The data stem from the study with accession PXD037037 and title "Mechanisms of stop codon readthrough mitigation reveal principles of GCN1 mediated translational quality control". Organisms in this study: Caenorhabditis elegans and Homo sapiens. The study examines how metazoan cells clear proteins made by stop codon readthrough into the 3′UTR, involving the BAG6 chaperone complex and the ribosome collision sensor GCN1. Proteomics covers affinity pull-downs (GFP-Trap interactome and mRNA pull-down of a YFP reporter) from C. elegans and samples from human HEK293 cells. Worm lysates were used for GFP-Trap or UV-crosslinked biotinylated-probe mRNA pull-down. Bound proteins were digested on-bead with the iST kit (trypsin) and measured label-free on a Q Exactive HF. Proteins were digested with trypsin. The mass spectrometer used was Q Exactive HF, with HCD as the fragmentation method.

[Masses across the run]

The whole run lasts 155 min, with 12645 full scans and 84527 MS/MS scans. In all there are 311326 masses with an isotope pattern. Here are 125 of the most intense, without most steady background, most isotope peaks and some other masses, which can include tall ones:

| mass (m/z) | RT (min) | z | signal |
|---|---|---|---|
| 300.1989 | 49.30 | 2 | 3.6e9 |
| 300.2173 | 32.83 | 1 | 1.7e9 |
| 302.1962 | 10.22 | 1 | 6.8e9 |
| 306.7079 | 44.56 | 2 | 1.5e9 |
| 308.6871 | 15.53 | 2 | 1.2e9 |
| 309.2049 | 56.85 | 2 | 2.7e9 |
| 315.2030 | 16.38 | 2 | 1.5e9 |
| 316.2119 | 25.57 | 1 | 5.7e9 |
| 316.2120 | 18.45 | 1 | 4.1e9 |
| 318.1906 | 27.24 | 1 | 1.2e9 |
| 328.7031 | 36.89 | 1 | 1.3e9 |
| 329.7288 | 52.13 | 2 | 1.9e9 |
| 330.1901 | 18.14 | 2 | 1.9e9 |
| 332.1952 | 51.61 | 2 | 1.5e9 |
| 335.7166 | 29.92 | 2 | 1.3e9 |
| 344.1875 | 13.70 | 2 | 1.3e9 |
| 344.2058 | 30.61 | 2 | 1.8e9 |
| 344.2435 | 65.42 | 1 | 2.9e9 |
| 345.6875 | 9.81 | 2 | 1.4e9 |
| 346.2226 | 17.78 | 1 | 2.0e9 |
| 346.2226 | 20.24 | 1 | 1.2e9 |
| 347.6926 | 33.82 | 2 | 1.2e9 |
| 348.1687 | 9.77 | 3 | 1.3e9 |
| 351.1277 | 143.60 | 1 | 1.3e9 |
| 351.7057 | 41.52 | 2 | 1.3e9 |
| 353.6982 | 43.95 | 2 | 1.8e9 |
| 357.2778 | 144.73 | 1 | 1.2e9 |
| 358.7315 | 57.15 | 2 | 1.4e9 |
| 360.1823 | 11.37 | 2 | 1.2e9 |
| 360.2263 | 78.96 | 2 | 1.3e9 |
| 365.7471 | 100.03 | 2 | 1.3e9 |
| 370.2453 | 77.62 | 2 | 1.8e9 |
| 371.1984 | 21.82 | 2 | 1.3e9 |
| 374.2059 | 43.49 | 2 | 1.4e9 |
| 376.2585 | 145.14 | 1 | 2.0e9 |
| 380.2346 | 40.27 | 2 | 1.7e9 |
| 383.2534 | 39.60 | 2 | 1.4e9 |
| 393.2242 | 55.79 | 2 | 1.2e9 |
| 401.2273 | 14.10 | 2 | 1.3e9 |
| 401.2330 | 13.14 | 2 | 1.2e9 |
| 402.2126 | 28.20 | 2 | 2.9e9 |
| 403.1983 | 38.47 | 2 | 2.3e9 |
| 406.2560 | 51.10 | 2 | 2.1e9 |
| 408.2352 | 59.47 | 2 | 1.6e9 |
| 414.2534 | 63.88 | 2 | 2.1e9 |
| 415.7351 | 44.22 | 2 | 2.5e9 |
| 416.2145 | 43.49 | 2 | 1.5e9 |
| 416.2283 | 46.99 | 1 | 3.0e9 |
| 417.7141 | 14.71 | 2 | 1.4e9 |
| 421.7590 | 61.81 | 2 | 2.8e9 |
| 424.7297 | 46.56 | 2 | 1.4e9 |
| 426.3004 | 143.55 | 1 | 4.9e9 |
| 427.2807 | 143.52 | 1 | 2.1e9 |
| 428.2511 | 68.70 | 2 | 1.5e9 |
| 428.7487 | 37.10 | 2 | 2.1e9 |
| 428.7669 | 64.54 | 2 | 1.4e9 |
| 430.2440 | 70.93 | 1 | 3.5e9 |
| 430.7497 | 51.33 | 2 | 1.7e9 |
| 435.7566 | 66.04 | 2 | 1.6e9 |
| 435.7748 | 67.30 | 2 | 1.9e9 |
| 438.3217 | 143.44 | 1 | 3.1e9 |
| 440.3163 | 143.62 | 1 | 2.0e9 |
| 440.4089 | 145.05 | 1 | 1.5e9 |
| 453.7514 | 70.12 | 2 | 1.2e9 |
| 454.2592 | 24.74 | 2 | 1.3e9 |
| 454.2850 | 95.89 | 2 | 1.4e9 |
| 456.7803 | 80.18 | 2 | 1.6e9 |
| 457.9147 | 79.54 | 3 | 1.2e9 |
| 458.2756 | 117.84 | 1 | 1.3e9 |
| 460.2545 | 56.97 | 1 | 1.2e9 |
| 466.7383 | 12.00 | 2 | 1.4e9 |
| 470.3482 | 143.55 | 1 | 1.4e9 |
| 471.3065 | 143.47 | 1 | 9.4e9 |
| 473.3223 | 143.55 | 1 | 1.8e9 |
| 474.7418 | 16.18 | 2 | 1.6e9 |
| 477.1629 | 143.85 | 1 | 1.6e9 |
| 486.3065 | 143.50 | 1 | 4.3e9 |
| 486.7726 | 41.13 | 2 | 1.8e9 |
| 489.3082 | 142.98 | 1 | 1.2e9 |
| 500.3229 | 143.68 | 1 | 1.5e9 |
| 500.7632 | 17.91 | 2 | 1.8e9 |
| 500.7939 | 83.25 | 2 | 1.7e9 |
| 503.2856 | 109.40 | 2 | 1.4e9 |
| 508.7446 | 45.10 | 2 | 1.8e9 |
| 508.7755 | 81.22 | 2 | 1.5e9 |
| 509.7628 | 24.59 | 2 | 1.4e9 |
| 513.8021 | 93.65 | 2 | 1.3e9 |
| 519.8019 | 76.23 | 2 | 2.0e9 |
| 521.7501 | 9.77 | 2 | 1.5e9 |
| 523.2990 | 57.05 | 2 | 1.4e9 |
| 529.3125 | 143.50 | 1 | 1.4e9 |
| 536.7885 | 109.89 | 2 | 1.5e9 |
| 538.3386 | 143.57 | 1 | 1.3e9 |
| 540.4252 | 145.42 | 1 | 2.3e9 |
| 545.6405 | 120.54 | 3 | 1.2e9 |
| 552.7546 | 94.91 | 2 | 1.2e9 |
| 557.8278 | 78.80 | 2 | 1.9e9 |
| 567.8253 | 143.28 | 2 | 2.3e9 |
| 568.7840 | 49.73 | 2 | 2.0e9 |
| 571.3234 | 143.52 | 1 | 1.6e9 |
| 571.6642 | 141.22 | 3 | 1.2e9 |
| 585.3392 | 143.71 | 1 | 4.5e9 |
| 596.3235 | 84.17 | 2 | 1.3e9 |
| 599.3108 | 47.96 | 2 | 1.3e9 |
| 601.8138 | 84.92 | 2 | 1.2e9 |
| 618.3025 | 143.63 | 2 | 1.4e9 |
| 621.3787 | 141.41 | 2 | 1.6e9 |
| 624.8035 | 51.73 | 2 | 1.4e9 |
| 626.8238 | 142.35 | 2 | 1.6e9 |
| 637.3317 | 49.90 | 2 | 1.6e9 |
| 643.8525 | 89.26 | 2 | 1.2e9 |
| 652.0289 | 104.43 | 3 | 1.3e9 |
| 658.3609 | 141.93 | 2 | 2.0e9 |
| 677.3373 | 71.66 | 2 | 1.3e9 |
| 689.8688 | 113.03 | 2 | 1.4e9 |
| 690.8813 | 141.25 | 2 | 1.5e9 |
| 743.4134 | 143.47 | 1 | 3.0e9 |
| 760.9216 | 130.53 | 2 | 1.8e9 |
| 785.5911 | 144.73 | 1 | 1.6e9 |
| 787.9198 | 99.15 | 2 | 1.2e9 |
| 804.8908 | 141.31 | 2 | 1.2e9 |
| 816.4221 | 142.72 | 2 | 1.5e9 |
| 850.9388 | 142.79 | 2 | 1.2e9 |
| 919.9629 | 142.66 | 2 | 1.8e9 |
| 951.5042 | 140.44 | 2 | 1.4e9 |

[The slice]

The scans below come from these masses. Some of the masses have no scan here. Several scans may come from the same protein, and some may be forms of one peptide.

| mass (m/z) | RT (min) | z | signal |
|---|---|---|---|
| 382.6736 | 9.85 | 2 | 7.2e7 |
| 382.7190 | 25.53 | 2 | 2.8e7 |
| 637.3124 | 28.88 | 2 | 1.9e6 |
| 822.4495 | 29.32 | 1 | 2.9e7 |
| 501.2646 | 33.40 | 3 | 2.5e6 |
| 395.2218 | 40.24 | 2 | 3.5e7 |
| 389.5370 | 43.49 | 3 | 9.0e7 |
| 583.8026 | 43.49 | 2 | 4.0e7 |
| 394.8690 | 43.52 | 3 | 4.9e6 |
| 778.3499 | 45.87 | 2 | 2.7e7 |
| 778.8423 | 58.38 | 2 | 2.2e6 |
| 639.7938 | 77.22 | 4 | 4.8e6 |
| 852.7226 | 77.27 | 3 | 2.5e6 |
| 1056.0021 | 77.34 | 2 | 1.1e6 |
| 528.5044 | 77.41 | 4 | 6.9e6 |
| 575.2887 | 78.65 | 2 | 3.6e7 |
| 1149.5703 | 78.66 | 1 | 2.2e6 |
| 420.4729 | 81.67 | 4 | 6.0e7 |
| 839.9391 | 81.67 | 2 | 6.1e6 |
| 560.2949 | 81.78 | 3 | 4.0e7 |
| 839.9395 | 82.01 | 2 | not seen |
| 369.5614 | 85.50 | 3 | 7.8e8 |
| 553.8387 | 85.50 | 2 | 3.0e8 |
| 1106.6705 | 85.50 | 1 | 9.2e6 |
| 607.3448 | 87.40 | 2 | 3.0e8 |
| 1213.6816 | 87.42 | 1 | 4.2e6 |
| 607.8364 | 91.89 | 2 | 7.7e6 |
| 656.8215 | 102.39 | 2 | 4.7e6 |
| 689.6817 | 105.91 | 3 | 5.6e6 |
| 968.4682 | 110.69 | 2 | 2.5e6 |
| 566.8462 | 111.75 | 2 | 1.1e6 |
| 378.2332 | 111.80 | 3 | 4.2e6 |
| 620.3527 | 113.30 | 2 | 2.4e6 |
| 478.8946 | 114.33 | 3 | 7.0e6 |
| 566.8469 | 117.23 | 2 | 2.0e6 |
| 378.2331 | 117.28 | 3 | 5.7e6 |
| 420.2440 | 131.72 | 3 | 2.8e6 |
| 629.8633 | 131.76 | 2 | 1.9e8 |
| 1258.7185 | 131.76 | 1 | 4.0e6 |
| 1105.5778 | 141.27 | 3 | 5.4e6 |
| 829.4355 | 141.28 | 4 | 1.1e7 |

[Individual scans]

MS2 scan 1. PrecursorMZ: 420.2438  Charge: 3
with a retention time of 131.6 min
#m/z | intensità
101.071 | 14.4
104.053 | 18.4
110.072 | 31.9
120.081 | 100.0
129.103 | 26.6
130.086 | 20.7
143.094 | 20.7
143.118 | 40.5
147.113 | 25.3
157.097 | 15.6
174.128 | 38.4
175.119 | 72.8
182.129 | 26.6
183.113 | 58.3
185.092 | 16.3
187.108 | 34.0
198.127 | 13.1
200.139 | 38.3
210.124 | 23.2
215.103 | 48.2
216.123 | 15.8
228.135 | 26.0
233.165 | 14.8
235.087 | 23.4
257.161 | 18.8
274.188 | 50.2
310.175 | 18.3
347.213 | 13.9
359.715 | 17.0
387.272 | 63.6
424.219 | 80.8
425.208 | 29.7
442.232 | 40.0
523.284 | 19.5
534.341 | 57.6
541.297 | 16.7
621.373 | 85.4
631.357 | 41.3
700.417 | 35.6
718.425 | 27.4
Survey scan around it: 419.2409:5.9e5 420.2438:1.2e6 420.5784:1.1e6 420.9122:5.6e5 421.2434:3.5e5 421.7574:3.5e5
Peak identities: 175.119 y1 +R; 274.188 y2 +V; 387.272 y3 +I; 534.341 y4 +F; 621.373 y5 +S; 718.425 y6 +P; 359.715 y6(2+); 228.135 b2 +QV; 442.232 b4 +VD; 541.297 b5 +V; 257.161 y2-NH3; 700.417 y6-H2O; 210.124 b2-H2O; 310.175 b3-NH3; 424.219 b4-H2O; 425.208 b4-NH3; 523.284 b5-H2O; 101.071 a1; 200.139 a2; 157.097 internal-PS-CO; 185.092 internal-PS; 187.108 internal-VD-CO; 215.103 internal-VD; 120.081 imm F
Suggested sequence: QVVDVPSFIVR - 99%

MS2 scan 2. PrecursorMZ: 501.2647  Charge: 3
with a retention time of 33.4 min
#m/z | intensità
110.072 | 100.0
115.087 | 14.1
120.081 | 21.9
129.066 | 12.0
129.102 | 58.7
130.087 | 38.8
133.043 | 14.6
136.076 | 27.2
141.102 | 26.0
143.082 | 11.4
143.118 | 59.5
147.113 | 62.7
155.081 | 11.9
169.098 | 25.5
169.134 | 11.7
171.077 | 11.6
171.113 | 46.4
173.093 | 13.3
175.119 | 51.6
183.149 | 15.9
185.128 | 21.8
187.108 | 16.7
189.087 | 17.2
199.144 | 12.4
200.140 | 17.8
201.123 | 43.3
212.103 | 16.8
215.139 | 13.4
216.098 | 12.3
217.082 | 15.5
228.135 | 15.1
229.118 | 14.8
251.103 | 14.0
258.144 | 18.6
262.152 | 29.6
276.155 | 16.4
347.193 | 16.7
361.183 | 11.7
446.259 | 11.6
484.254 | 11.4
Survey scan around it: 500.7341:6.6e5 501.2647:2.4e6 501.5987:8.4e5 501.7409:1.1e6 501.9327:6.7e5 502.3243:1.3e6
Peak identities: 147.113 y1 +K; 276.155 y2 +E; 347.193 y3 +A; 446.259 y4 +V; 229.118 b2 +ID; 129.102 y1-H2O; 130.087 y1-NH3; 258.144 y2-H2O; 201.123 a2; 110.072 imm H
Suggested sequence: IDNAHGTPIHVAEK - 90%

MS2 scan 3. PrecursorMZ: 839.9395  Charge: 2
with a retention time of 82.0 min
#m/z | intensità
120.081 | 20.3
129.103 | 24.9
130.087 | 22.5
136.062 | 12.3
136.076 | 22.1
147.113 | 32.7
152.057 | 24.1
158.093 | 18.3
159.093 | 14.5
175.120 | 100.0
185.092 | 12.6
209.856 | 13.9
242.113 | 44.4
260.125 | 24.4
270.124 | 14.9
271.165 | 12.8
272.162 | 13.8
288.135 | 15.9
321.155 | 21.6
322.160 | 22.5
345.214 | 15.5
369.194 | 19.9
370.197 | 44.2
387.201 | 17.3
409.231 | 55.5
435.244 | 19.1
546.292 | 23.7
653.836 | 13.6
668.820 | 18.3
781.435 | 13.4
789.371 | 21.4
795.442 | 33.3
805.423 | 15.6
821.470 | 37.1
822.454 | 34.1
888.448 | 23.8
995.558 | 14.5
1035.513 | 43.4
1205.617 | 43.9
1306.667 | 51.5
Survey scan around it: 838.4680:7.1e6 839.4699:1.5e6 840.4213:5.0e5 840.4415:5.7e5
Peak identities: 175.120 y1 +R; 409.231 y3 +PH; 546.292 y4 +H; 789.371 y6 +NE; 888.448 y7 +V; 1035.513 y8 +F; 1205.617 y10 +GL; 1306.667 y11 +T; 653.836 y11(2+); 260.125 b3 +TTG; 158.093 y1-NH3; 185.092 b2-H2O; 242.113 b3-H2O; 272.162 internal-TGI; 120.081 imm F
Suggested sequence: TTGITGLFVNEHPHR - 99%

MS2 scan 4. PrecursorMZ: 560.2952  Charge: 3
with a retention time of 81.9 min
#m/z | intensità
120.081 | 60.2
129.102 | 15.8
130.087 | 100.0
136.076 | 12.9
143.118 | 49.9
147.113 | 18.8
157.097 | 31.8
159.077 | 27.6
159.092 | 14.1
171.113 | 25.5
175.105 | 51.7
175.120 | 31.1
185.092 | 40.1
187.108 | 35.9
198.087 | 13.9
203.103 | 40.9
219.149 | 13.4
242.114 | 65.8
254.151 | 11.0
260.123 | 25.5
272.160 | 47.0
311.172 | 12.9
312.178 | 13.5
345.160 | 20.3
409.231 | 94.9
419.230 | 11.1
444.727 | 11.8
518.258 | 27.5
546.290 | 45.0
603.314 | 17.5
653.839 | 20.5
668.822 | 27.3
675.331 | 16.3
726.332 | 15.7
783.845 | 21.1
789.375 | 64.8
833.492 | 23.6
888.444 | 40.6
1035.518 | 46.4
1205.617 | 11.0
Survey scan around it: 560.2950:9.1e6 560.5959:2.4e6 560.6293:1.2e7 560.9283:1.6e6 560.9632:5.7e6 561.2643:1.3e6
The same neutral mass as scan 3, at another charge and at about the same time. Shared peaks include scan 3's y1, y3, y4, y6, y7, y8, y10 and y11(2+).
Peak identities: 175.120 y1 +R; 312.178 y2 +H; 409.231 y3 +P; 546.290 y4 +H; 675.331 y5 +E; 789.375 y6 +N; 888.444 y7 +V; 444.727 y7(2+); 1035.518 y8 +F; 518.258 y8(2+); 1205.617 y10 +GL; 603.314 y10(2+); 653.839 y11(2+) +T; 203.103 b2 +TT; 260.123 b3 +G; 185.092 b2-H2O; 242.114 b3-H2O; 175.105 a2; 143.118 internal-GI-CO; 159.077 internal-TG; 171.113 internal-GI; 254.151 internal-TGI-H2O; 272.160 internal-TGI; 419.230 internal-TGLF; 120.081 imm F
Suggested sequence: TTGITGLFVNEHPHR - 99%

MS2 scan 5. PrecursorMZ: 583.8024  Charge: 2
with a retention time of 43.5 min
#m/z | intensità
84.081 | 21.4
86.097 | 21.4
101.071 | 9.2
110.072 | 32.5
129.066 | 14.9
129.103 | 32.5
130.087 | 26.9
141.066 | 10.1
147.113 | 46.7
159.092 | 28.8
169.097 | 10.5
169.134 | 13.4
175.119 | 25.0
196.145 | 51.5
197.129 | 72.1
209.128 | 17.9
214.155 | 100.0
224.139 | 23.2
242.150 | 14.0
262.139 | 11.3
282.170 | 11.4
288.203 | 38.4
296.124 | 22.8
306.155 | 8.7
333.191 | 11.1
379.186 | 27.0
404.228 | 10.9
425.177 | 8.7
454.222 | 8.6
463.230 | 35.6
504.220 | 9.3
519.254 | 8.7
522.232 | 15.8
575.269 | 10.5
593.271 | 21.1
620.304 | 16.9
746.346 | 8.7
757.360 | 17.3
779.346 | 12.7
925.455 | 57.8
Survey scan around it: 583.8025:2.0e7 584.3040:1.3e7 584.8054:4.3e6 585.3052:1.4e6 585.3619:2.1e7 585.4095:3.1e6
Peak identities: 147.113 y1 +K; 333.191 y2 +W; 404.228 y3 +A; 519.254 y4 +D; 620.304 y5 +T; 757.360 y6 +H; 379.186 y6(2+); 925.455 y8 +PA; 463.230 y8(2+); 242.150 b2 +QL; 129.103 y1-H2O; 130.087 y1-NH3; 454.222 y8-H2O(2+); 224.139 b2-H2O; 746.346 b7-NH3; 101.071 a1; 214.155 a2; 169.097 internal-PA; 306.155 internal-PAH; 425.177 internal-AHTD; 522.232 internal-PAHTD; 593.271 internal-PAHTDA; 84.081 imm K-NH3; 86.097 imm L/I; 110.072 imm H; 159.092 imm W
Suggested sequence: QLPAHTDAWK - 99%

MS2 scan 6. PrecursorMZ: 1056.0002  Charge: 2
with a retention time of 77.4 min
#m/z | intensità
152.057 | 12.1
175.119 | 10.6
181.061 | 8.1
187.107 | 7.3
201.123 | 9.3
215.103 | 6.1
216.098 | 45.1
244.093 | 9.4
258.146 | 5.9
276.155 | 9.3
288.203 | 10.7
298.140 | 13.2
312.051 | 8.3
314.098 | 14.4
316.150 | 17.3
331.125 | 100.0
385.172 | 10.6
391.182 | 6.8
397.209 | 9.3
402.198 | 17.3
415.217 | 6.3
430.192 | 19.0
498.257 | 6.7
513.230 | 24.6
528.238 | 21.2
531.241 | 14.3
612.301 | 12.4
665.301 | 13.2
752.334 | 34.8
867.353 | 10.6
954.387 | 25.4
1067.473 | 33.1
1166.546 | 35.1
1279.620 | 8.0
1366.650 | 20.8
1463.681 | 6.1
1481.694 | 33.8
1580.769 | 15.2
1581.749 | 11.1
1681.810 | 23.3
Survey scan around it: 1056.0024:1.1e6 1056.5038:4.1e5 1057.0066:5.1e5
Peak identities: 276.155 y2 +EK; 391.182 y3 +D; 528.238 y4 +H; 665.301 y5 +H; 752.334 y6 +S; 867.353 y7 +D; 954.387 y8 +S; 1067.473 y9 +L; 1166.546 y10 +V; 1279.620 y11 +I; 1366.650 y12 +S; 1481.694 y13 +D; 1580.769 y14 +V; 1681.810 y15 +T; 216.098 b2 +SQ; 331.125 b3 +D; 430.192 b4 +V; 531.241 b5 +T; 258.146 y2-H2O; 1463.681 y13-H2O; 314.098 b3-NH3; 513.230 b5-H2O; 612.301 b6-H2O; 402.198 a4; 187.107 internal-DV-CO; 201.123 internal-VT; 215.103 internal-DV; 244.093 internal-QD; 298.140 internal-DVT-H2O; 316.150 internal-DVT; 415.217 internal-DVTV
Suggested sequence: SQDVTVDSIVLSDSHHDEK - 99%

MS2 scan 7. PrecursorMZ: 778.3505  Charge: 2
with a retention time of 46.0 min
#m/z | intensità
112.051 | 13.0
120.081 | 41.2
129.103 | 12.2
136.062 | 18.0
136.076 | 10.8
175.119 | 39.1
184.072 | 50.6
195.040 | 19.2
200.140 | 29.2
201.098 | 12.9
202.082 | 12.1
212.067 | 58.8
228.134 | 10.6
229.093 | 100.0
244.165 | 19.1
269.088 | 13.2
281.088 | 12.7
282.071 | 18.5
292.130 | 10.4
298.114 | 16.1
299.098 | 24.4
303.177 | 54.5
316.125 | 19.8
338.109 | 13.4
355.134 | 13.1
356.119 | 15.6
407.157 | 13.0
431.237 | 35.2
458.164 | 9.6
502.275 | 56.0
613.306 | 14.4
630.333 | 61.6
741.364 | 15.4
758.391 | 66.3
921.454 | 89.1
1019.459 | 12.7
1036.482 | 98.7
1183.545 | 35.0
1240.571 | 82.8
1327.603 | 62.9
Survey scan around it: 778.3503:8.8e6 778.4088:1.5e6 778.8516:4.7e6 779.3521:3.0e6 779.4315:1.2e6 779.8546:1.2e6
Peak identities: 175.119 y1 +R; 303.177 y3 +GA; 431.237 y4 +Q; 502.275 y5 +A; 630.333 y6 +Q; 758.391 y7 +Q; 921.454 y8 +Y; 1036.482 y9 +D; 1183.545 y10 +F; 1240.571 y11 +G; 1327.603 y12 +S; 229.093 b2 +NN; 316.125 b3 +S; 613.306 y6-NH3; 741.364 y7-NH3; 1019.459 y9-NH3; 212.067 b2-NH3; 298.114 b3-H2O; 299.098 b3-NH3; 355.134 b4-H2O; 356.119 b4-NH3; 201.098 a2; 184.072 internal-NS-H2O; 202.082 internal-NS; 292.130 internal-YQ; 407.157 internal-DYQ; 120.081 imm F; 136.076 imm Y
Suggested sequence: NNSGFDYQQAQGAR - 99%

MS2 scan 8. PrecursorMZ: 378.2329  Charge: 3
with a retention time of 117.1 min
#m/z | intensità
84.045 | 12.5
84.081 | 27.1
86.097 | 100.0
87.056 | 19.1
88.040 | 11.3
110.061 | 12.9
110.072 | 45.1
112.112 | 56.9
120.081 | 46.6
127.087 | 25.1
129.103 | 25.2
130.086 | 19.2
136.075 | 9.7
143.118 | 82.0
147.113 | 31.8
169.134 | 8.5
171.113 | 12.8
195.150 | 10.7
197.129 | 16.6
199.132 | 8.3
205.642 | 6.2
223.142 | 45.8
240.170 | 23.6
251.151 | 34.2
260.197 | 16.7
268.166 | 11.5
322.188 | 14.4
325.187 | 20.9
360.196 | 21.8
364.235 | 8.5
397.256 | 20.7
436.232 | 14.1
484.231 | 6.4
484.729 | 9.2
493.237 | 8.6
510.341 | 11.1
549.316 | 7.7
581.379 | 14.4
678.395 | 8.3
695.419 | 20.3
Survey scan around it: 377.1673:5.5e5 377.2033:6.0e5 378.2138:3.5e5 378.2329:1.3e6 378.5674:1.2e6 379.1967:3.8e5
Peak identities: 147.113 y1 +K; 260.197 y2 +I; 397.256 y3 +H; 199.132 y3(2+); 510.341 y4 +L; 581.379 y5 +A; 695.419 y6 +N; 268.166 b2 +[Delta:H(2)C(2)]-QL; 325.187 b3 +G; 129.103 y1-H2O; 130.086 y1-NH3; 678.395 y6-NH3; 127.087 a1; 240.170 a2; 143.118 internal-LG-CO; 171.113 internal-LG; 251.151 internal-LH; 322.188 internal-ALH; 364.235 internal-LHI; 436.232 internal-NALH; 84.045 imm Q-NH3; 84.081 imm K-NH3; 86.097 imm L/I; 87.056 imm N; 110.072 imm H
Suggested sequence: [Delta:H(2)C(2)]-QLGINALHIK - 90%

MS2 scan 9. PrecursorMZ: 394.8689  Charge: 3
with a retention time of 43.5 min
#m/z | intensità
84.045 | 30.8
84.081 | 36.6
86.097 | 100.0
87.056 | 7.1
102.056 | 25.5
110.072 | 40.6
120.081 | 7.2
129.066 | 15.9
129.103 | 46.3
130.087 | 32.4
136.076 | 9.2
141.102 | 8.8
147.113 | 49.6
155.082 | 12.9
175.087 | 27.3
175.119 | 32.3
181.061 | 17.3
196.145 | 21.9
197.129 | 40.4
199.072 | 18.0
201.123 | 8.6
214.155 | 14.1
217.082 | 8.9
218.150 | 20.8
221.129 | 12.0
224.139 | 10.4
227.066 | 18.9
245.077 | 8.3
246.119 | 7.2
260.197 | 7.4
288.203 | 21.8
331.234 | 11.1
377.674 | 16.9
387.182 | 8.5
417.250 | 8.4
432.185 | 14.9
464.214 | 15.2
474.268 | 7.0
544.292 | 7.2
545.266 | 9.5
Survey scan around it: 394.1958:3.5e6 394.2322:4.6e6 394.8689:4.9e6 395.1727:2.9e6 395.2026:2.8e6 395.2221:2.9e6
Peak identities: 147.113 y1 +K; 387.182 y6(2+); 129.103 y1-H2O; 130.087 y1-NH3; 224.139 b2-H2O; 214.155 a2; 84.045 imm Q-NH3; 84.081 imm K-NH3; 86.097 imm L/I; 110.072 imm H
Suggested sequence: QLPAHTDAW[Oxidation]K - 30%; alternatively EKGKFEDMAK - 15%; alternatively QLPAH[Oxidation]TDAWK - 5%; alternatively another sequence or form - 50%

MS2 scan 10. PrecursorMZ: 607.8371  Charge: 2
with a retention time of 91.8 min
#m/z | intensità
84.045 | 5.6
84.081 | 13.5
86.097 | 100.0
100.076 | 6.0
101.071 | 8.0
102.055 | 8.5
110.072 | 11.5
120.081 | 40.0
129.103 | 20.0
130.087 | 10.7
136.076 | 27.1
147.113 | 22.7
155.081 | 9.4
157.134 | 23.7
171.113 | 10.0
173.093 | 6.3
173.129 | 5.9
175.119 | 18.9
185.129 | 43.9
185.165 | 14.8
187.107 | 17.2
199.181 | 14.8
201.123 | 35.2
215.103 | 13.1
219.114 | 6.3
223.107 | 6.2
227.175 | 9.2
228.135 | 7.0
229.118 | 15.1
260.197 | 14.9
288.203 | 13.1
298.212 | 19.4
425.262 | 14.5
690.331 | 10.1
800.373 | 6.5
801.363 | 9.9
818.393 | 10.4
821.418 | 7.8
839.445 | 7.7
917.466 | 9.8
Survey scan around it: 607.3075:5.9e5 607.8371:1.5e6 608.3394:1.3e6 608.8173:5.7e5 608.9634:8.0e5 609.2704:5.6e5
Peak identities: 147.113 y1 +K; 260.197 y2 +I; 690.331 y6; 818.393 y7 +Q; 917.466 y8 +V; 185.129 b2 +LA; 298.212 b3 +L; 129.103 y1-H2O; 130.087 y1-NH3; 800.373 y7-H2O; 801.363 y7-NH3; 157.134 a2; 201.123 internal-DI-CO; 228.135 internal-VQ; 229.118 internal-DI; 84.045 imm E-H2O; 84.081 imm K-NH3; 86.097 imm L/I; 101.071 imm Q; 102.055 imm E
Suggested sequence: LALVQAEN[Deamidated]DIK - 90%

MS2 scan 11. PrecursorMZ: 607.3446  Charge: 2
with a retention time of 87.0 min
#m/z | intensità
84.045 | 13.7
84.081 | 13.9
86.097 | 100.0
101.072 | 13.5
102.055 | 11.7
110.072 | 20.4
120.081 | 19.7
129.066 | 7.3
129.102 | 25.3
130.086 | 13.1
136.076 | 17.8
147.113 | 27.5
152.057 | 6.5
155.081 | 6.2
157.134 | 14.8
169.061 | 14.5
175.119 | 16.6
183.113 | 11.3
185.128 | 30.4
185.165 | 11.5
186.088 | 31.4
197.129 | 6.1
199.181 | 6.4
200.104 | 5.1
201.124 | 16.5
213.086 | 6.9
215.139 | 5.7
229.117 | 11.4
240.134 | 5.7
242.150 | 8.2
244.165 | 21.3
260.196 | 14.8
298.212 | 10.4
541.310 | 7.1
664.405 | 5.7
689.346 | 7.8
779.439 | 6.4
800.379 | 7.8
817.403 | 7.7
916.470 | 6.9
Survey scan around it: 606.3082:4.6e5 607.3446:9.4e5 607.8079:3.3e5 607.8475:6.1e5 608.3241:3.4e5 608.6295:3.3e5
Relative to scan 10, the neutral mass is about 0.98 Da lighter. Shared peaks include scan 10's b2, b3, y1 and y2. Moved by the same mass: that scan's y6 to 689.346, y7 to 817.403, y8 to 916.470.
Peak identities: 147.113 y1 +K; 260.196 y2 +I; 689.346 y6; 817.403 y7 +Q; 916.470 y8 +V; 185.128 b2 +LA; 298.212 b3 +L; 129.102 y1-H2O; 130.086 y1-NH3; 800.379 y7-NH3; 157.134 a2; 200.104 internal-QA; 201.124 internal-DI-CO; 229.117 internal-DI; 84.045 imm E-H2O; 84.081 imm K-NH3; 86.097 imm L/I; 101.072 imm Q; 102.055 imm E
Suggested sequence: LALVQAENDIK - 99%

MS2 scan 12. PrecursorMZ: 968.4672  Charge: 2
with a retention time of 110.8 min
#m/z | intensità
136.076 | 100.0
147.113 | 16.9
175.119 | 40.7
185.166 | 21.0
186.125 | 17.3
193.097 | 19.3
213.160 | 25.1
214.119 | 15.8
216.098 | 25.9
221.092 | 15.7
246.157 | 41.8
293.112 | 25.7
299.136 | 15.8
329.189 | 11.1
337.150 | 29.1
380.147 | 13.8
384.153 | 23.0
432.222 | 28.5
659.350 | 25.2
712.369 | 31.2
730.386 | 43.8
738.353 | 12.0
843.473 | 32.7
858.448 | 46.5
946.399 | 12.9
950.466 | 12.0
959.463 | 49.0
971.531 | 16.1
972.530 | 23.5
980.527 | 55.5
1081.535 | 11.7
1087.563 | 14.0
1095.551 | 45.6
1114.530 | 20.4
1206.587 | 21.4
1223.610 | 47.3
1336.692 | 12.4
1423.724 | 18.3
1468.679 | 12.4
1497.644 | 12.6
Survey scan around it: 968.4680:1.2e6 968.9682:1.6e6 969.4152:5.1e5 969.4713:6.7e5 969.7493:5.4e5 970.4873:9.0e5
Peak identities: 175.119 y1 +R; 246.157 y2 +A; 432.222 y4 +GE; 659.350 y6 +NI; 730.386 y7 +A; 843.473 y8 +L; 980.527 y9 +H; 1095.551 y10 +D; 1223.610 y11 +Q; 1336.692 y12 +L; 1423.724 y13 +S; 712.369 y13(2+); 221.092 b2 +GY; 384.153 b3 +Y; 1206.587 y11-NH3; 193.097 a2; 959.463 precursor-H2O(2+); 293.112 internal-YE; 380.147 internal-YES; 136.076 imm Y
Suggested sequence: GYYESLQDHLANIGEAR - 99%

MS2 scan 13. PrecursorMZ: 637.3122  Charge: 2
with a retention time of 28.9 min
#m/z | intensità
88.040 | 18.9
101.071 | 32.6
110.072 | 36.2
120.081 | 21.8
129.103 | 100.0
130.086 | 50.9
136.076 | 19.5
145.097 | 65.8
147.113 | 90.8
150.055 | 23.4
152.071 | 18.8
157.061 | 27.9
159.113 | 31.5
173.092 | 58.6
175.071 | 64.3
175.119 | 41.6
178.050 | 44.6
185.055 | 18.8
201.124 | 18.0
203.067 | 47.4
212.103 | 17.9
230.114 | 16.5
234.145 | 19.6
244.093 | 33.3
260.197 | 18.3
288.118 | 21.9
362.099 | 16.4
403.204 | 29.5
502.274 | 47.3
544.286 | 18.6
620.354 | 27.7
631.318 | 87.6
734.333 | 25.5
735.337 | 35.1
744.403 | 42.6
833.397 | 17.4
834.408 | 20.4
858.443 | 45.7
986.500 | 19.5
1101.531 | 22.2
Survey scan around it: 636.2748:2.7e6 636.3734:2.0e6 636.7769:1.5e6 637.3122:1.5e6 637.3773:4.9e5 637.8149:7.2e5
Peak identities: 175.119 y1 +R; 403.204 y3 +NN; 502.274 y4 +V; 631.318 y5 +E; 744.403 y6 +I; 858.443 y7 +N; 986.500 y8 +Q; 1101.531 y9 +D; 173.092 b2 +TA; 288.118 b3 +D; 145.097 a2; 88.040 imm D; 101.071 imm Q
Suggested sequence: TADQNIEVNNR - 99%

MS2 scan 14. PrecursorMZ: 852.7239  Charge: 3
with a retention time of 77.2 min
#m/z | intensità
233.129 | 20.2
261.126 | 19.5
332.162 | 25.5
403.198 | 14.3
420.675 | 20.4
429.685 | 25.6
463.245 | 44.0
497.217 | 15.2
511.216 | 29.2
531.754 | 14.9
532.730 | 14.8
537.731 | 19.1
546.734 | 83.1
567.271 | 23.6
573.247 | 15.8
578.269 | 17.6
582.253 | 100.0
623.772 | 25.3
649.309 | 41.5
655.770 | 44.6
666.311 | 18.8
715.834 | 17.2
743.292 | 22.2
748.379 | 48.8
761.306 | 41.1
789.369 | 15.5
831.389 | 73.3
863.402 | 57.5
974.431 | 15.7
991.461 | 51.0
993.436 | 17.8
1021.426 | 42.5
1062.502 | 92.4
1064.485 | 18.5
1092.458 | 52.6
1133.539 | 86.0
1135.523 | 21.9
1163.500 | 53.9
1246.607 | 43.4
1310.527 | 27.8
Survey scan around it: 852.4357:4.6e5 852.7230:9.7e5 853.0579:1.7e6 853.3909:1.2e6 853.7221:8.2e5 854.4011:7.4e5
Peak identities: 463.245 y3 +RC[Carbamidomethyl]K; 578.269 y4 +D; 649.309 y5 +A; 748.379 y6 +V; 863.402 y7 +D; 991.461 y8 +Q; 1062.502 y9 +A; 531.754 y9(2+); 1133.539 y10 +A; 567.271 y10(2+); 761.306 b7; 429.685 b8(2+) +P; 1021.426 b9 +Y; 511.216 b9(2+); 1092.458 b10 +A; 546.734 b10(2+); 1163.500 b11 +A; 582.253 b11(2+); 1310.527 b12 +M[Oxidation]; 655.770 b12(2+); 974.431 y8-NH3; 743.292 b7-H2O; 420.675 b8-H2O(2+); 537.731 b10-H2O(2+); 573.247 b11-H2O(2+); 831.389 precursor-CH4SO(3+); 233.129 internal-PY-CO; 261.126 internal-PY; 332.162 internal-PYA; 403.198 internal-PYAA
Suggested sequence: ADRDESSPYAAM[Oxidation]LAAQDVADRC[Carbamidomethyl]K - 99%

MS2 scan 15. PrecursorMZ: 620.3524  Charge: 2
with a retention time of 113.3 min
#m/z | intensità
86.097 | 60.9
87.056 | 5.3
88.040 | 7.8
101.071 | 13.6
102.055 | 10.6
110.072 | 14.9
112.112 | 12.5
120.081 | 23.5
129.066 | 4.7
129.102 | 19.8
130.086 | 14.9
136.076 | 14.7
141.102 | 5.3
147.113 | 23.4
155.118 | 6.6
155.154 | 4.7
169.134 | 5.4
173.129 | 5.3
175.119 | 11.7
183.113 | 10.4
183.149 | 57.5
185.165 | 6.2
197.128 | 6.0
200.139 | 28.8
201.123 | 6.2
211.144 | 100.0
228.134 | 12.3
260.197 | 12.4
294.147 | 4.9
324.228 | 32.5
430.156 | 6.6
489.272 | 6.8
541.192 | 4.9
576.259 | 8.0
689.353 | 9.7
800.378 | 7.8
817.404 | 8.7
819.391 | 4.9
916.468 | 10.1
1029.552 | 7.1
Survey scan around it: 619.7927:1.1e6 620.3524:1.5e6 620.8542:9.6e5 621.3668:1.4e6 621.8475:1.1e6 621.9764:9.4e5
Compared with scan 11, the neutral mass is about 26.02 Da heavier. Shared peaks include scan 11's y1, y2, y7 and y8. Moved by the same mass: that scan's b2 to 211.144, b3 to 324.228.
Peak identities: 147.113 y1 +K; 260.197 y2 +I; 489.272 y4 +ND; 817.404 y7 +QAE; 916.468 y8 +V; 1029.552 y9 +L; 211.144 b2 +[Delta:H(2)C(2)]-LA; 324.228 b3 +L; 129.102 y1-H2O; 130.086 y1-NH3; 800.378 y7-NH3; 112.112 a1; 183.149 a2; 200.139 internal-VQ-CO; 228.134 internal-VQ; 430.156 internal-AEND; 86.097 imm L/I; 87.056 imm N; 88.040 imm D; 101.071 imm Q; 102.055 imm E
Suggested sequence: [Delta:H(2)C(2)]-LALVQAENDIK - 85%; alternatively another sequence or form - 15%

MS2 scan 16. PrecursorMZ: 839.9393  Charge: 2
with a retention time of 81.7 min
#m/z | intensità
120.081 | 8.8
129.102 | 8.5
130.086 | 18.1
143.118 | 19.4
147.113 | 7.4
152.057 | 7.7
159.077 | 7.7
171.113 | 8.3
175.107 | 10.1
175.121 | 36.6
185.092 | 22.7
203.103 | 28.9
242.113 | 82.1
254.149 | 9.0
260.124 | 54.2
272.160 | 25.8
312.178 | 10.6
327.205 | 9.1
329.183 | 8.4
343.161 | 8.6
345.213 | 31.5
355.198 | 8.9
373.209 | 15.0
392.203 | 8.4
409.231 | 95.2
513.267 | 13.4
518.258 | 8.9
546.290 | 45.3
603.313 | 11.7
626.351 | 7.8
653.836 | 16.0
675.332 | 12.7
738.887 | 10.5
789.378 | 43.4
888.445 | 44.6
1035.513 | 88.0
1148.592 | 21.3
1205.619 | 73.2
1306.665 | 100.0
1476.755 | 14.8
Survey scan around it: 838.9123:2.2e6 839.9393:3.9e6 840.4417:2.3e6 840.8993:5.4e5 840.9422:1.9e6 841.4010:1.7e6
The same neutral mass as scan 4, in a different charge state and at about the same time. Recurring here: scan 4's y5, y6, y7, y8, y8(2+), y10, y10(2+) and y11(2+).
Peak identities: 175.121 y1 +R; 312.178 y2 +H; 409.231 y3 +P; 546.290 y4 +H; 675.332 y5 +E; 789.378 y6 +N; 888.445 y7 +V; 1035.513 y8 +F; 518.258 y8(2+); 1148.592 y9 +L; 1205.619 y10 +G; 603.313 y10(2+); 1306.665 y11 +T; 653.836 y11(2+); 738.887 y13(2+) +GI; 203.103 b2 +TT; 260.124 b3 +G; 373.209 b4 +I; 392.203 y3-NH3; 185.092 b2-H2O; 242.113 b3-H2O; 355.198 b4-H2O; 513.267 b6-H2O; 626.351 b7-H2O; 175.107 a2; 345.213 a4; 143.118 internal-GI-CO; 159.077 internal-TG; 171.113 internal-GI; 254.149 internal-TGI-H2O; 272.160 internal-TGI; 329.183 internal-GITG; 343.161 internal-VNE; 120.081 imm F
Suggested sequence: TTGITGLFVNEHPHR - 99%

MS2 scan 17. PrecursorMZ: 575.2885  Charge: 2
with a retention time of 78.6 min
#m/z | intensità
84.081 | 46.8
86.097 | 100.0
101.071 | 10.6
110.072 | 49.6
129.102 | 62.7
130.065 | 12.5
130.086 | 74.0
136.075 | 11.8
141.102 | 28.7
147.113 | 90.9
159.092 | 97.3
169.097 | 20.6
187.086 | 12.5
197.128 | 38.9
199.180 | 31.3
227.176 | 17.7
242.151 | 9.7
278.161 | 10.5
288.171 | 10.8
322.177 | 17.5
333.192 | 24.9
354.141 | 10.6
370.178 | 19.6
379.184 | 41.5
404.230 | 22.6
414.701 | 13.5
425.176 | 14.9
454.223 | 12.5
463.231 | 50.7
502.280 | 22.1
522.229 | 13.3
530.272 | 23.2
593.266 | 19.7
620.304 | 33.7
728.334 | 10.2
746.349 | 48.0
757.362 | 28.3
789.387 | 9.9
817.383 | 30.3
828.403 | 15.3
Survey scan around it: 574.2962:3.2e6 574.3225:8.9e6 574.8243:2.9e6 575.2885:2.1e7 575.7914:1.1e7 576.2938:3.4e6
Compared with scan 5, the neutral mass is about 17.03 Da lighter. Shared peaks include scan 5's y1, y2, y3, y5, y6, y6(2+) and y8(2+).
Peak identities: 147.113 y1 +K; 333.192 y2 +W; 404.230 y3 +A; 620.304 y5 +TD; 757.362 y6 +H; 379.184 y6(2+); 828.403 y7 +A; 414.701 y7(2+); 463.231 y8(2+) +P; 322.177 b3 +[Gln->pyro-Glu]-QLP; 530.272 b5 +AH; 746.349 b7 +TD; 817.383 b8 +A; 129.102 y1-H2O; 130.086 y1-NH3; 370.178 y6-H2O(2+); 454.223 y8-H2O(2+); 728.334 b7-H2O; 197.128 a2; 502.280 a5; 789.387 a8; 141.102 internal-PA-CO; 169.097 internal-PA; 354.141 internal-HTD; 425.176 internal-AHTD; 522.229 internal-PAHTD; 593.266 internal-PAHTDA; 84.081 imm K-NH3; 86.097 imm L/I; 101.071 imm Q; 110.072 imm H; 159.092 imm W
Suggested sequence: [Gln->pyro-Glu]-QLPAHTDAWK - 99%

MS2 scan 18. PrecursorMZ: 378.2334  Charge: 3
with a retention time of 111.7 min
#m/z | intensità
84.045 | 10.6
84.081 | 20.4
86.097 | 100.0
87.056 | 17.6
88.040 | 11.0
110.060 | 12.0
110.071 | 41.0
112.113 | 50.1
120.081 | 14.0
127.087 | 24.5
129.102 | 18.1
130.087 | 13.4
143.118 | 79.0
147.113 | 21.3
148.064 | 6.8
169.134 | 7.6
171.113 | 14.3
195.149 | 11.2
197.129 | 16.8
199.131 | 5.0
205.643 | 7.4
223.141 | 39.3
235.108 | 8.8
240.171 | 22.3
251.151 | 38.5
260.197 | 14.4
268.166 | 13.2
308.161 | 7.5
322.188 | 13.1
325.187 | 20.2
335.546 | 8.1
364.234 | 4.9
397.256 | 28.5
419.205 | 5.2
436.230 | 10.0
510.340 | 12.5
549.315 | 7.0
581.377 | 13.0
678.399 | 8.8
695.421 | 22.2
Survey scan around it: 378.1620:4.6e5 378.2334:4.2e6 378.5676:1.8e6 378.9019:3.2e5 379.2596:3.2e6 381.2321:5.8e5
Same precursor as scan 8, but 5 min earlier. Recurring here: scan 8's b3, y1, y2, y3, y3(2+), y4, y5 and y6.
Peak identities: 147.113 y1 +K; 260.197 y2 +I; 397.256 y3 +H; 199.131 y3(2+); 510.340 y4 +L; 581.377 y5 +A; 695.421 y6 +N; 268.166 b2 +[Delta:H(2)C(2)]-QL; 325.187 b3 +G; 129.102 y1-H2O; 130.087 y1-NH3; 678.399 y6-NH3; 308.161 b3-NH3; 127.087 a1; 240.171 a2; 143.118 internal-LG-CO; 171.113 internal-LG; 251.151 internal-LH; 322.188 internal-ALH; 364.234 internal-LHI; 436.230 internal-NALH; 84.045 imm Q-NH3; 84.081 imm K-NH3; 86.097 imm L/I; 87.056 imm N; 110.071 imm H
Suggested sequence: [Delta:H(2)C(2)]-QLGINALHIK - 85%; alternatively another sequence or form - 15%

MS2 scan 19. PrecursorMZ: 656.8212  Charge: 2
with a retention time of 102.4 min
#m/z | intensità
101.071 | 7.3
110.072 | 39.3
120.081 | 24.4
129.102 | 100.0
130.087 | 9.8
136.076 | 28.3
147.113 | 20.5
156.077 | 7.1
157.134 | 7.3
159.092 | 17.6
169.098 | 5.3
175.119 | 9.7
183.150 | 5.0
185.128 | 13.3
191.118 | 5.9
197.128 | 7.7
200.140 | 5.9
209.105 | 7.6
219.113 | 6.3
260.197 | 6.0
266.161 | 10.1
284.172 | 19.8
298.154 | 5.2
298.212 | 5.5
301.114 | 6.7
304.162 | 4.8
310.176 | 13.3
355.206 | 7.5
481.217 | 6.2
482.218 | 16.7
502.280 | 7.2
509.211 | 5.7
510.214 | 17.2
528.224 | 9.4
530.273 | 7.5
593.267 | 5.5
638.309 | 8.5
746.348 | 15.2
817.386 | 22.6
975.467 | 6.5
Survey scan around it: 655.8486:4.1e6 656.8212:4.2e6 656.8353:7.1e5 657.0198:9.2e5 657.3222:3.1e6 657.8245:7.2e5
Relative to scan 17, this peptide measures about 163.07 Da heavier. Shared peaks include scan 17's b5, b7 and b8. Shifted by that mass: scan 17's y1 to 310.176 (y2 here).
Peak identities: 310.176 y2 +KY; 530.273 b5; 746.348 b7 +TD; 817.386 b8 +A; 304.162 b3-H2O; 197.128 a2; 502.280 a5; 593.267 internal-PAHTDA; 101.071 imm Q; 110.072 imm H; 136.076 imm Y; 159.092 imm W
Suggested sequence: [Gln->pyro-Glu]-QLPAHTDAWKY - 90%

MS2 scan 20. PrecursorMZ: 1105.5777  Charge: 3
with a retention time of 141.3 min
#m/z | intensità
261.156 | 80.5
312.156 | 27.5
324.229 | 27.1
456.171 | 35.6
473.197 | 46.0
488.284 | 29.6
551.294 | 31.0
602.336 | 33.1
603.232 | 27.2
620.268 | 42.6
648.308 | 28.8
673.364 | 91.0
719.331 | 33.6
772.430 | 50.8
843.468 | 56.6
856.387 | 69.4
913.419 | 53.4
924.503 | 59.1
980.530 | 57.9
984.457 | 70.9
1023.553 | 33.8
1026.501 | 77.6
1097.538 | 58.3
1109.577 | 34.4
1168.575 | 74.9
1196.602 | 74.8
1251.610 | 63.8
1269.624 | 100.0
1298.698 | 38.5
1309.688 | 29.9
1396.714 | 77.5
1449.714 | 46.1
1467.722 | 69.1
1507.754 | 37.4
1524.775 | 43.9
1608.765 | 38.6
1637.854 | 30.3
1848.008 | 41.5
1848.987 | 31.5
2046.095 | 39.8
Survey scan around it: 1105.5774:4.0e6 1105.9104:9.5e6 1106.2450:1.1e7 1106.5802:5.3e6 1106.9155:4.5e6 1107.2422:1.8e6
Peak identities: 261.156 y2 +NK; 488.284 y4 +NL; 673.364 y6 +AN; 772.430 y7 +V; 843.468 y8 +A; 980.530 y9 +H; 1109.577 y10 +E; 1196.602 y11 +S; 1309.688 y12 +L; 1396.714 y13 +S; 1524.775 y14 +Q; 1637.854 y15 +L; 1848.008 y17 +PL; 924.503 y17(2+); 2046.095 y19 +PT; 1023.553 y19(2+); 1298.698 y25(2+); 473.197 b5; 620.268 b6 +F; 719.331 b7 +V; 856.387 b8 +H; 913.419 b9 +G; 1026.501 b10 +I; 1097.538 b11 +A; 1168.575 b12 +A; 1269.624 b13 +T; 1467.722 b15 +PT; 1507.754 y14-NH3; 456.171 b5-NH3; 1251.610 b13-H2O; 1449.714 b15-H2O; 324.229 internal-PLL
Suggested sequence: SGDNVFVHGIAATPTPLLQSLSEHAVANNLNK - 99%

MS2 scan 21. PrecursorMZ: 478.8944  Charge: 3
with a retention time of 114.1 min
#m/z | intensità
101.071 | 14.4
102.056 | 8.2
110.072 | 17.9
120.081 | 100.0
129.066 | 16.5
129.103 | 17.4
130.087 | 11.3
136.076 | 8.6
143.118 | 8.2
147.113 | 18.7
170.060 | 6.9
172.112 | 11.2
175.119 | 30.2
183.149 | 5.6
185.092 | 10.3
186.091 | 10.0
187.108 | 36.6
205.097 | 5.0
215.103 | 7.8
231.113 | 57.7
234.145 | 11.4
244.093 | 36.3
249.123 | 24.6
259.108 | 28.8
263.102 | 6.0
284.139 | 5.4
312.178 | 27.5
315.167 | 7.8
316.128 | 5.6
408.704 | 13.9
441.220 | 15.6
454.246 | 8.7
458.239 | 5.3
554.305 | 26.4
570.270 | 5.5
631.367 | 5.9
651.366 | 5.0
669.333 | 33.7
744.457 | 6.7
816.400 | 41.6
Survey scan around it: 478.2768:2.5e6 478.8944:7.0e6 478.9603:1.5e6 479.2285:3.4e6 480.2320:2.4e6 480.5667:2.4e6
Peak identities: 175.119 y1 +R; 312.178 y2 +H; 441.220 y3 +E; 554.305 y4 +L; 669.333 y5 +D; 816.400 y6 +F; 408.704 y6(2+); 458.239 y7(2+) +V; 259.108 b2-H2O; 316.128 b3-H2O; 102.056 a1; 249.123 a2; 101.071 internal-GA-CO; 129.066 internal-GA; 187.108 internal-DV-CO; 205.097 internal-FG; 215.103 internal-DV; 244.093 internal-GAD; 263.102 internal-FD; 110.072 imm H; 120.081 imm F
Suggested sequence: EFGADVFDLEHR - 99%

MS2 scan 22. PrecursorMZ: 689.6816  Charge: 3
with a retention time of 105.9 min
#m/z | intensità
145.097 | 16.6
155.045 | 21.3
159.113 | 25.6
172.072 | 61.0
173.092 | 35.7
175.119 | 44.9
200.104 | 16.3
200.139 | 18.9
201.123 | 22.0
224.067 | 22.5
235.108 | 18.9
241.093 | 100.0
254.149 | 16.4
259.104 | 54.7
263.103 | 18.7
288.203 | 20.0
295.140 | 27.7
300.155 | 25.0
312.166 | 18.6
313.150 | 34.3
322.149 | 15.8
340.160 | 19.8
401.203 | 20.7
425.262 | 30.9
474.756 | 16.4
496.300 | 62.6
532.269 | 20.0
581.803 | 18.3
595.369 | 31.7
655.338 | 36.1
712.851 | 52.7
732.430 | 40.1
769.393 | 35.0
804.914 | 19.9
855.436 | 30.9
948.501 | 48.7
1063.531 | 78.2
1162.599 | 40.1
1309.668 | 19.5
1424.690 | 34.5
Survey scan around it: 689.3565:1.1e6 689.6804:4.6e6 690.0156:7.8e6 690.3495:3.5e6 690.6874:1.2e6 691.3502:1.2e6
Peak identities: 175.119 y1 +R; 288.203 y2 +I; 425.262 y3 +H; 496.300 y4 +A; 595.369 y5 +V; 732.430 y6 +H; 948.501 y8 +SE; 474.756 y8(2+); 1063.531 y9 +D; 532.269 y9(2+); 1162.599 y10 +V; 581.803 y10(2+); 1309.668 y11 +F; 655.338 y11(2+); 1424.690 y12 +D; 712.851 y12(2+); 769.393 y13(2+) +I; 804.914 y14(2+) +A; 855.436 y15(2+) +T; 172.072 b2 +GN; 259.104 b3 +S; 155.045 b2-NH3; 241.093 b3-H2O; 340.160 b4-H2O; 145.097 internal-TA-CO; 173.092 internal-TA; 201.123 internal-VT; 235.108 internal-DF-CO; 263.103 internal-DF; 300.155 internal-AID; 401.203 internal-TAID
Suggested sequence: GNSVTAIDFVDSEHVAHIR - 99%

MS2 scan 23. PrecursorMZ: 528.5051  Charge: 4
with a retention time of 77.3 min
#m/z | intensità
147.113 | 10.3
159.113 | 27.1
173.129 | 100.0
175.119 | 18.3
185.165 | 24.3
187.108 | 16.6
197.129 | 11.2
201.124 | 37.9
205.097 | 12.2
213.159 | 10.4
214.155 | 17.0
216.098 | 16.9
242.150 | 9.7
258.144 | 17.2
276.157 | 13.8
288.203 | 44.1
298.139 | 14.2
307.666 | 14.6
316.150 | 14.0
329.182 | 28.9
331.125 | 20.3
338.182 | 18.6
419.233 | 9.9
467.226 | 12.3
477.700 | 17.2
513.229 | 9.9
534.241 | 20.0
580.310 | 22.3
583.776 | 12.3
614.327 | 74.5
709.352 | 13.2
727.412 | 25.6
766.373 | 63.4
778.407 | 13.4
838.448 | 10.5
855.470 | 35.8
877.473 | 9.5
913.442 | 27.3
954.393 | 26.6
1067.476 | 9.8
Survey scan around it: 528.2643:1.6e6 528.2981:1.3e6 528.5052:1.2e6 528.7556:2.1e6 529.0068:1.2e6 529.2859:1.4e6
The same neutral mass as scan 6, in a different charge state and at about the same time. Shared peaks include that scan's b2, b3, y2, y8 and y9.
Peak identities: 147.113 y1 +K; 276.157 y2 +E; 954.393 y8; 477.700 y8(2+); 1067.476 y9 +L; 534.241 y9(2+); 583.776 y10(2+) +V; 216.098 b2 +SQ; 331.125 b3 +D; 258.144 y2-H2O; 513.229 b5-H2O
Suggested sequence: SQDVTVDSIVLSDSHHDEK - 90%
Probable second peptide in the scan: TVQLPNDLR/2 at m/z 528.30, with 175.119 y1; 201.124 b2; 288.203 y2; 329.182 b3; 614.327 y5; 727.412 y6; 855.470 y7

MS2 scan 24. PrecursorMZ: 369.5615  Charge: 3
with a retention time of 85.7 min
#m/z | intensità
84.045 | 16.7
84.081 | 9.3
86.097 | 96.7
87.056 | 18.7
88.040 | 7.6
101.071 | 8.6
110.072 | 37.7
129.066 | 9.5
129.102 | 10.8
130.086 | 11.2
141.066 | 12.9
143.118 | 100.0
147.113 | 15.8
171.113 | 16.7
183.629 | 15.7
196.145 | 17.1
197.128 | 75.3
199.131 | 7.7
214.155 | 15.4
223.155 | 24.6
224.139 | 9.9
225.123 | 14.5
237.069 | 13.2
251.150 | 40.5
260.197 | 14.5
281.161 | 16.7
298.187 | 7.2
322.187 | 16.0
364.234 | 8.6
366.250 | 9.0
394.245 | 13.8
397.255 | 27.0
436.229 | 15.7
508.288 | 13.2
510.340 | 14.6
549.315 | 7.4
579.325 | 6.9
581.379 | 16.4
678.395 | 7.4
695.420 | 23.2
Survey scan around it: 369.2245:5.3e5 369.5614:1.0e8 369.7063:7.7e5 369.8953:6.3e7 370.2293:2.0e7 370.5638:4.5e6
Compared with scan 8, the neutral mass is about 26.01 Da lighter. Recurring here: that scan's y1, y2, y3, y3(2+), y4, y5 and y6.
Peak identities: 147.113 y1 +K; 260.197 y2 +I; 397.255 y3 +H; 199.131 y3(2+); 510.340 y4 +L; 581.379 y5 +A; 695.420 y6 +N; 129.102 y1-H2O; 130.086 y1-NH3; 678.395 y6-NH3; 224.139 b2-H2O; 225.123 b2-NH3; 281.161 b3-H2O; 394.245 b4-H2O; 508.288 b5-H2O; 579.325 b6-H2O; 101.071 a1; 214.155 a2; 143.118 internal-LG-CO; 171.113 internal-LG; 223.155 internal-LH-CO; 251.150 internal-LH; 322.187 internal-ALH; 364.234 internal-LHI; 436.229 internal-NALH; 84.045 imm Q-NH3; 84.081 imm K-NH3; 86.097 imm L/I; 87.056 imm N; 110.072 imm H
Suggested sequence: QLGINALHIK - 99%

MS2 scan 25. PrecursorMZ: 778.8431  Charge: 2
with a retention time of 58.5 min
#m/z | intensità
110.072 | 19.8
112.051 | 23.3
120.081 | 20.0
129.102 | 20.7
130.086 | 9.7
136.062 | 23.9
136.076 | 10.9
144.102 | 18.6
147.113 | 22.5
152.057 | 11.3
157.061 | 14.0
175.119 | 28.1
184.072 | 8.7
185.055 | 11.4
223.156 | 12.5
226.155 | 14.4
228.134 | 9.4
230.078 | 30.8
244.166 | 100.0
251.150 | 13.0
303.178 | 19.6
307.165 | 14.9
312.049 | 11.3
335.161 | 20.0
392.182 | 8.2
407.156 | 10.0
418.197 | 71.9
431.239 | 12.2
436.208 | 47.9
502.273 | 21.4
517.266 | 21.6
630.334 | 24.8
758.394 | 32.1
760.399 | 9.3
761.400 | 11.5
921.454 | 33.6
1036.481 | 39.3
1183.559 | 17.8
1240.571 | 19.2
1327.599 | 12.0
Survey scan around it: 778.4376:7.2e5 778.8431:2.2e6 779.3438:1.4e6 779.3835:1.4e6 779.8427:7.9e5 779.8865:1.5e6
Relative to scan 7, this peptide measures about 0.99 Da heavier. The peaks in common include scan 7's y5, y6, y7, y8, y9, y10, y11 and y12. Shifted by that mass: scan 7's b2 to 230.078.
Peak identities: 175.119 y1 +R; 303.178 y3 +GA; 431.239 y4 +Q; 502.273 y5 +A; 630.334 y6 +Q; 758.394 y7 +Q; 921.454 y8 +Y; 1036.481 y9 +D; 1183.559 y10 +F; 1240.571 y11 +G; 1327.599 y12 +S; 230.078 b2 +NN[Deamidated]; 407.156 internal-DYQ; 120.081 imm F; 136.076 imm Y
Suggested sequence: NN[Deamidated]SGFDYQQAQGAR - 65%; alternatively N[Deamidated]NSGFDYQQAQGAR - 35%
Positional isomers that this scan does not fully resolve.

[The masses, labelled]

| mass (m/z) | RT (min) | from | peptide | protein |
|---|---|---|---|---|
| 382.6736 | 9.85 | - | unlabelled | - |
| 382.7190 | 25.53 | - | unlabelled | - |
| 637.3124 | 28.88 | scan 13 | TADQNIEVNNR | wago-1 |
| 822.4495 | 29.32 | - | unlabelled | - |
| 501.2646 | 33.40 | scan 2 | IDNAHGTPIHVAEK | agl-1 |
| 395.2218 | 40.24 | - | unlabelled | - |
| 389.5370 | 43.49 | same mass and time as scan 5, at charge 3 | QLPAHTDAWK | Complex I-B12 (Q9NAI7) |
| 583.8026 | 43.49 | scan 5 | QLPAHTDAWK | Complex I-B12 (Q9NAI7) |
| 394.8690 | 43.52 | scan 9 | QLPAHTDAW[Oxidation]K (only a guess) | Complex I-B12 (Q9NAI7), if the peptide is right |
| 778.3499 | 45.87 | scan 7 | NNSGFDYQQAQGAR | sqd-1 |
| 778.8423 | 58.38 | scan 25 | NN[Deamidated]SGFDYQQAQGAR (site uncertain) | sqd-1 |
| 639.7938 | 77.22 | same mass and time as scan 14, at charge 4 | ADRDESSPYAAM[Oxidation]LAAQDVADRC[Carbamidomethyl]K | rps-14 |
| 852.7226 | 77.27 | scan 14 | ADRDESSPYAAM[Oxidation]LAAQDVADRC[Carbamidomethyl]K | rps-14 |
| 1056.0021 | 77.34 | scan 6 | SQDVTVDSIVLSDSHHDEK | Transmembrane protein 53 (Q9TZH8) |
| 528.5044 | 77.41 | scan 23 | SQDVTVDSIVLSDSHHDEK | Transmembrane protein 53 (Q9TZH8) |
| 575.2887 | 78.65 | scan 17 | [Gln->pyro-Glu]-QLPAHTDAWK | Complex I-B12 (Q9NAI7) |
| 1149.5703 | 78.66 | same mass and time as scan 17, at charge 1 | [Gln->pyro-Glu]-QLPAHTDAWK | Complex I-B12 (Q9NAI7) |
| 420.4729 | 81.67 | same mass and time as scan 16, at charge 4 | TTGITGLFVNEHPHR | ndua-5 |
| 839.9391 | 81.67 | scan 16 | TTGITGLFVNEHPHR | ndua-5 |
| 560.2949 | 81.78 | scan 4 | TTGITGLFVNEHPHR | ndua-5 |
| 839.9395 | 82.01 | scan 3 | TTGITGLFVNEHPHR | ndua-5 |
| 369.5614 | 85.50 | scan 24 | QLGINALHIK | rps-14 |
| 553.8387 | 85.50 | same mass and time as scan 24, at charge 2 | QLGINALHIK | rps-14 |
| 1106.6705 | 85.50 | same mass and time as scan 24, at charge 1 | QLGINALHIK | rps-14 |
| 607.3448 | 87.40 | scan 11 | LALVQAENDIK | ndua-5 |
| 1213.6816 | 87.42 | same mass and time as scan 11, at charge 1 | LALVQAENDIK | ndua-5 |
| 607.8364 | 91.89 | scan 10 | LALVQAEN[Deamidated]DIK | ndua-5 |
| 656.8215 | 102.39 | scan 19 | [Gln->pyro-Glu]-QLPAHTDAWKY | Complex I-B12 (Q9NAI7) |
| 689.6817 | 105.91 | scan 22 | GNSVTAIDFVDSEHVAHIR | Transmembrane protein 53 (Q9TZH8) |
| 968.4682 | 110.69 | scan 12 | GYYESLQDHLANIGEAR | hgrs-1 |
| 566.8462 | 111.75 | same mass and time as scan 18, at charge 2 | [Delta:H(2)C(2)]-QLGINALHIK | rps-14 |
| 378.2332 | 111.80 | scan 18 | [Delta:H(2)C(2)]-QLGINALHIK | rps-14 |
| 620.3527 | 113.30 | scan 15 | [Delta:H(2)C(2)]-LALVQAENDIK | ndua-5 |
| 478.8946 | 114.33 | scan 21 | EFGADVFDLEHR | F56F10.1 |
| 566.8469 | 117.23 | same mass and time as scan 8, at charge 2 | [Delta:H(2)C(2)]-QLGINALHIK | rps-14 |
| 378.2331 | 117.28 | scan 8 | [Delta:H(2)C(2)]-QLGINALHIK | rps-14 |
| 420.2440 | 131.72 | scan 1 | QVVDVPSFIVR | rps-9 |
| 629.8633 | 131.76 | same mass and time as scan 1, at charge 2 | QVVDVPSFIVR | rps-9 |
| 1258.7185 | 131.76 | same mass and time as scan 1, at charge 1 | QVVDVPSFIVR | rps-9 |
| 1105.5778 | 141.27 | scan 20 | SGDNVFVHGIAATPTPLLQSLSEHAVANNLNK | acer-1 |
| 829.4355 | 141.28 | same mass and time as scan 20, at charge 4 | SGDNVFVHGIAATPTPLLQSLSEHAVANNLNK | acer-1 |

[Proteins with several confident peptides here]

- Scans 3, 4, 10, 11, 15 and 16: 2 peptides of Probable NADH dehydrogenase [ubiquinone] 1 alpha subcomplex subunit 5 (ndua-5, Q18359). These scans cover residues 42-56 and 90-100 of its 150 residues.
- Scans 5, 17 and 19: 2 peptides of Complex I-B12 (CELE_Y38E10A.24, Q9NAI7). These scans cover residues 58-68 of its 68 residues. Scan 9 may belong here too.
- Scans 6, 22 and 23: 2 peptides of Transmembrane protein 53 (CELE_T10B11.6, Q9TZH8). These scans cover residues 49-67 and 285-303 of its 325 residues.
- Scans 8, 14, 18 and 24: 2 peptides of Small ribosomal subunit protein uS11 (rps-14, P48150). These scans cover residues 65-97 of its 152 residues.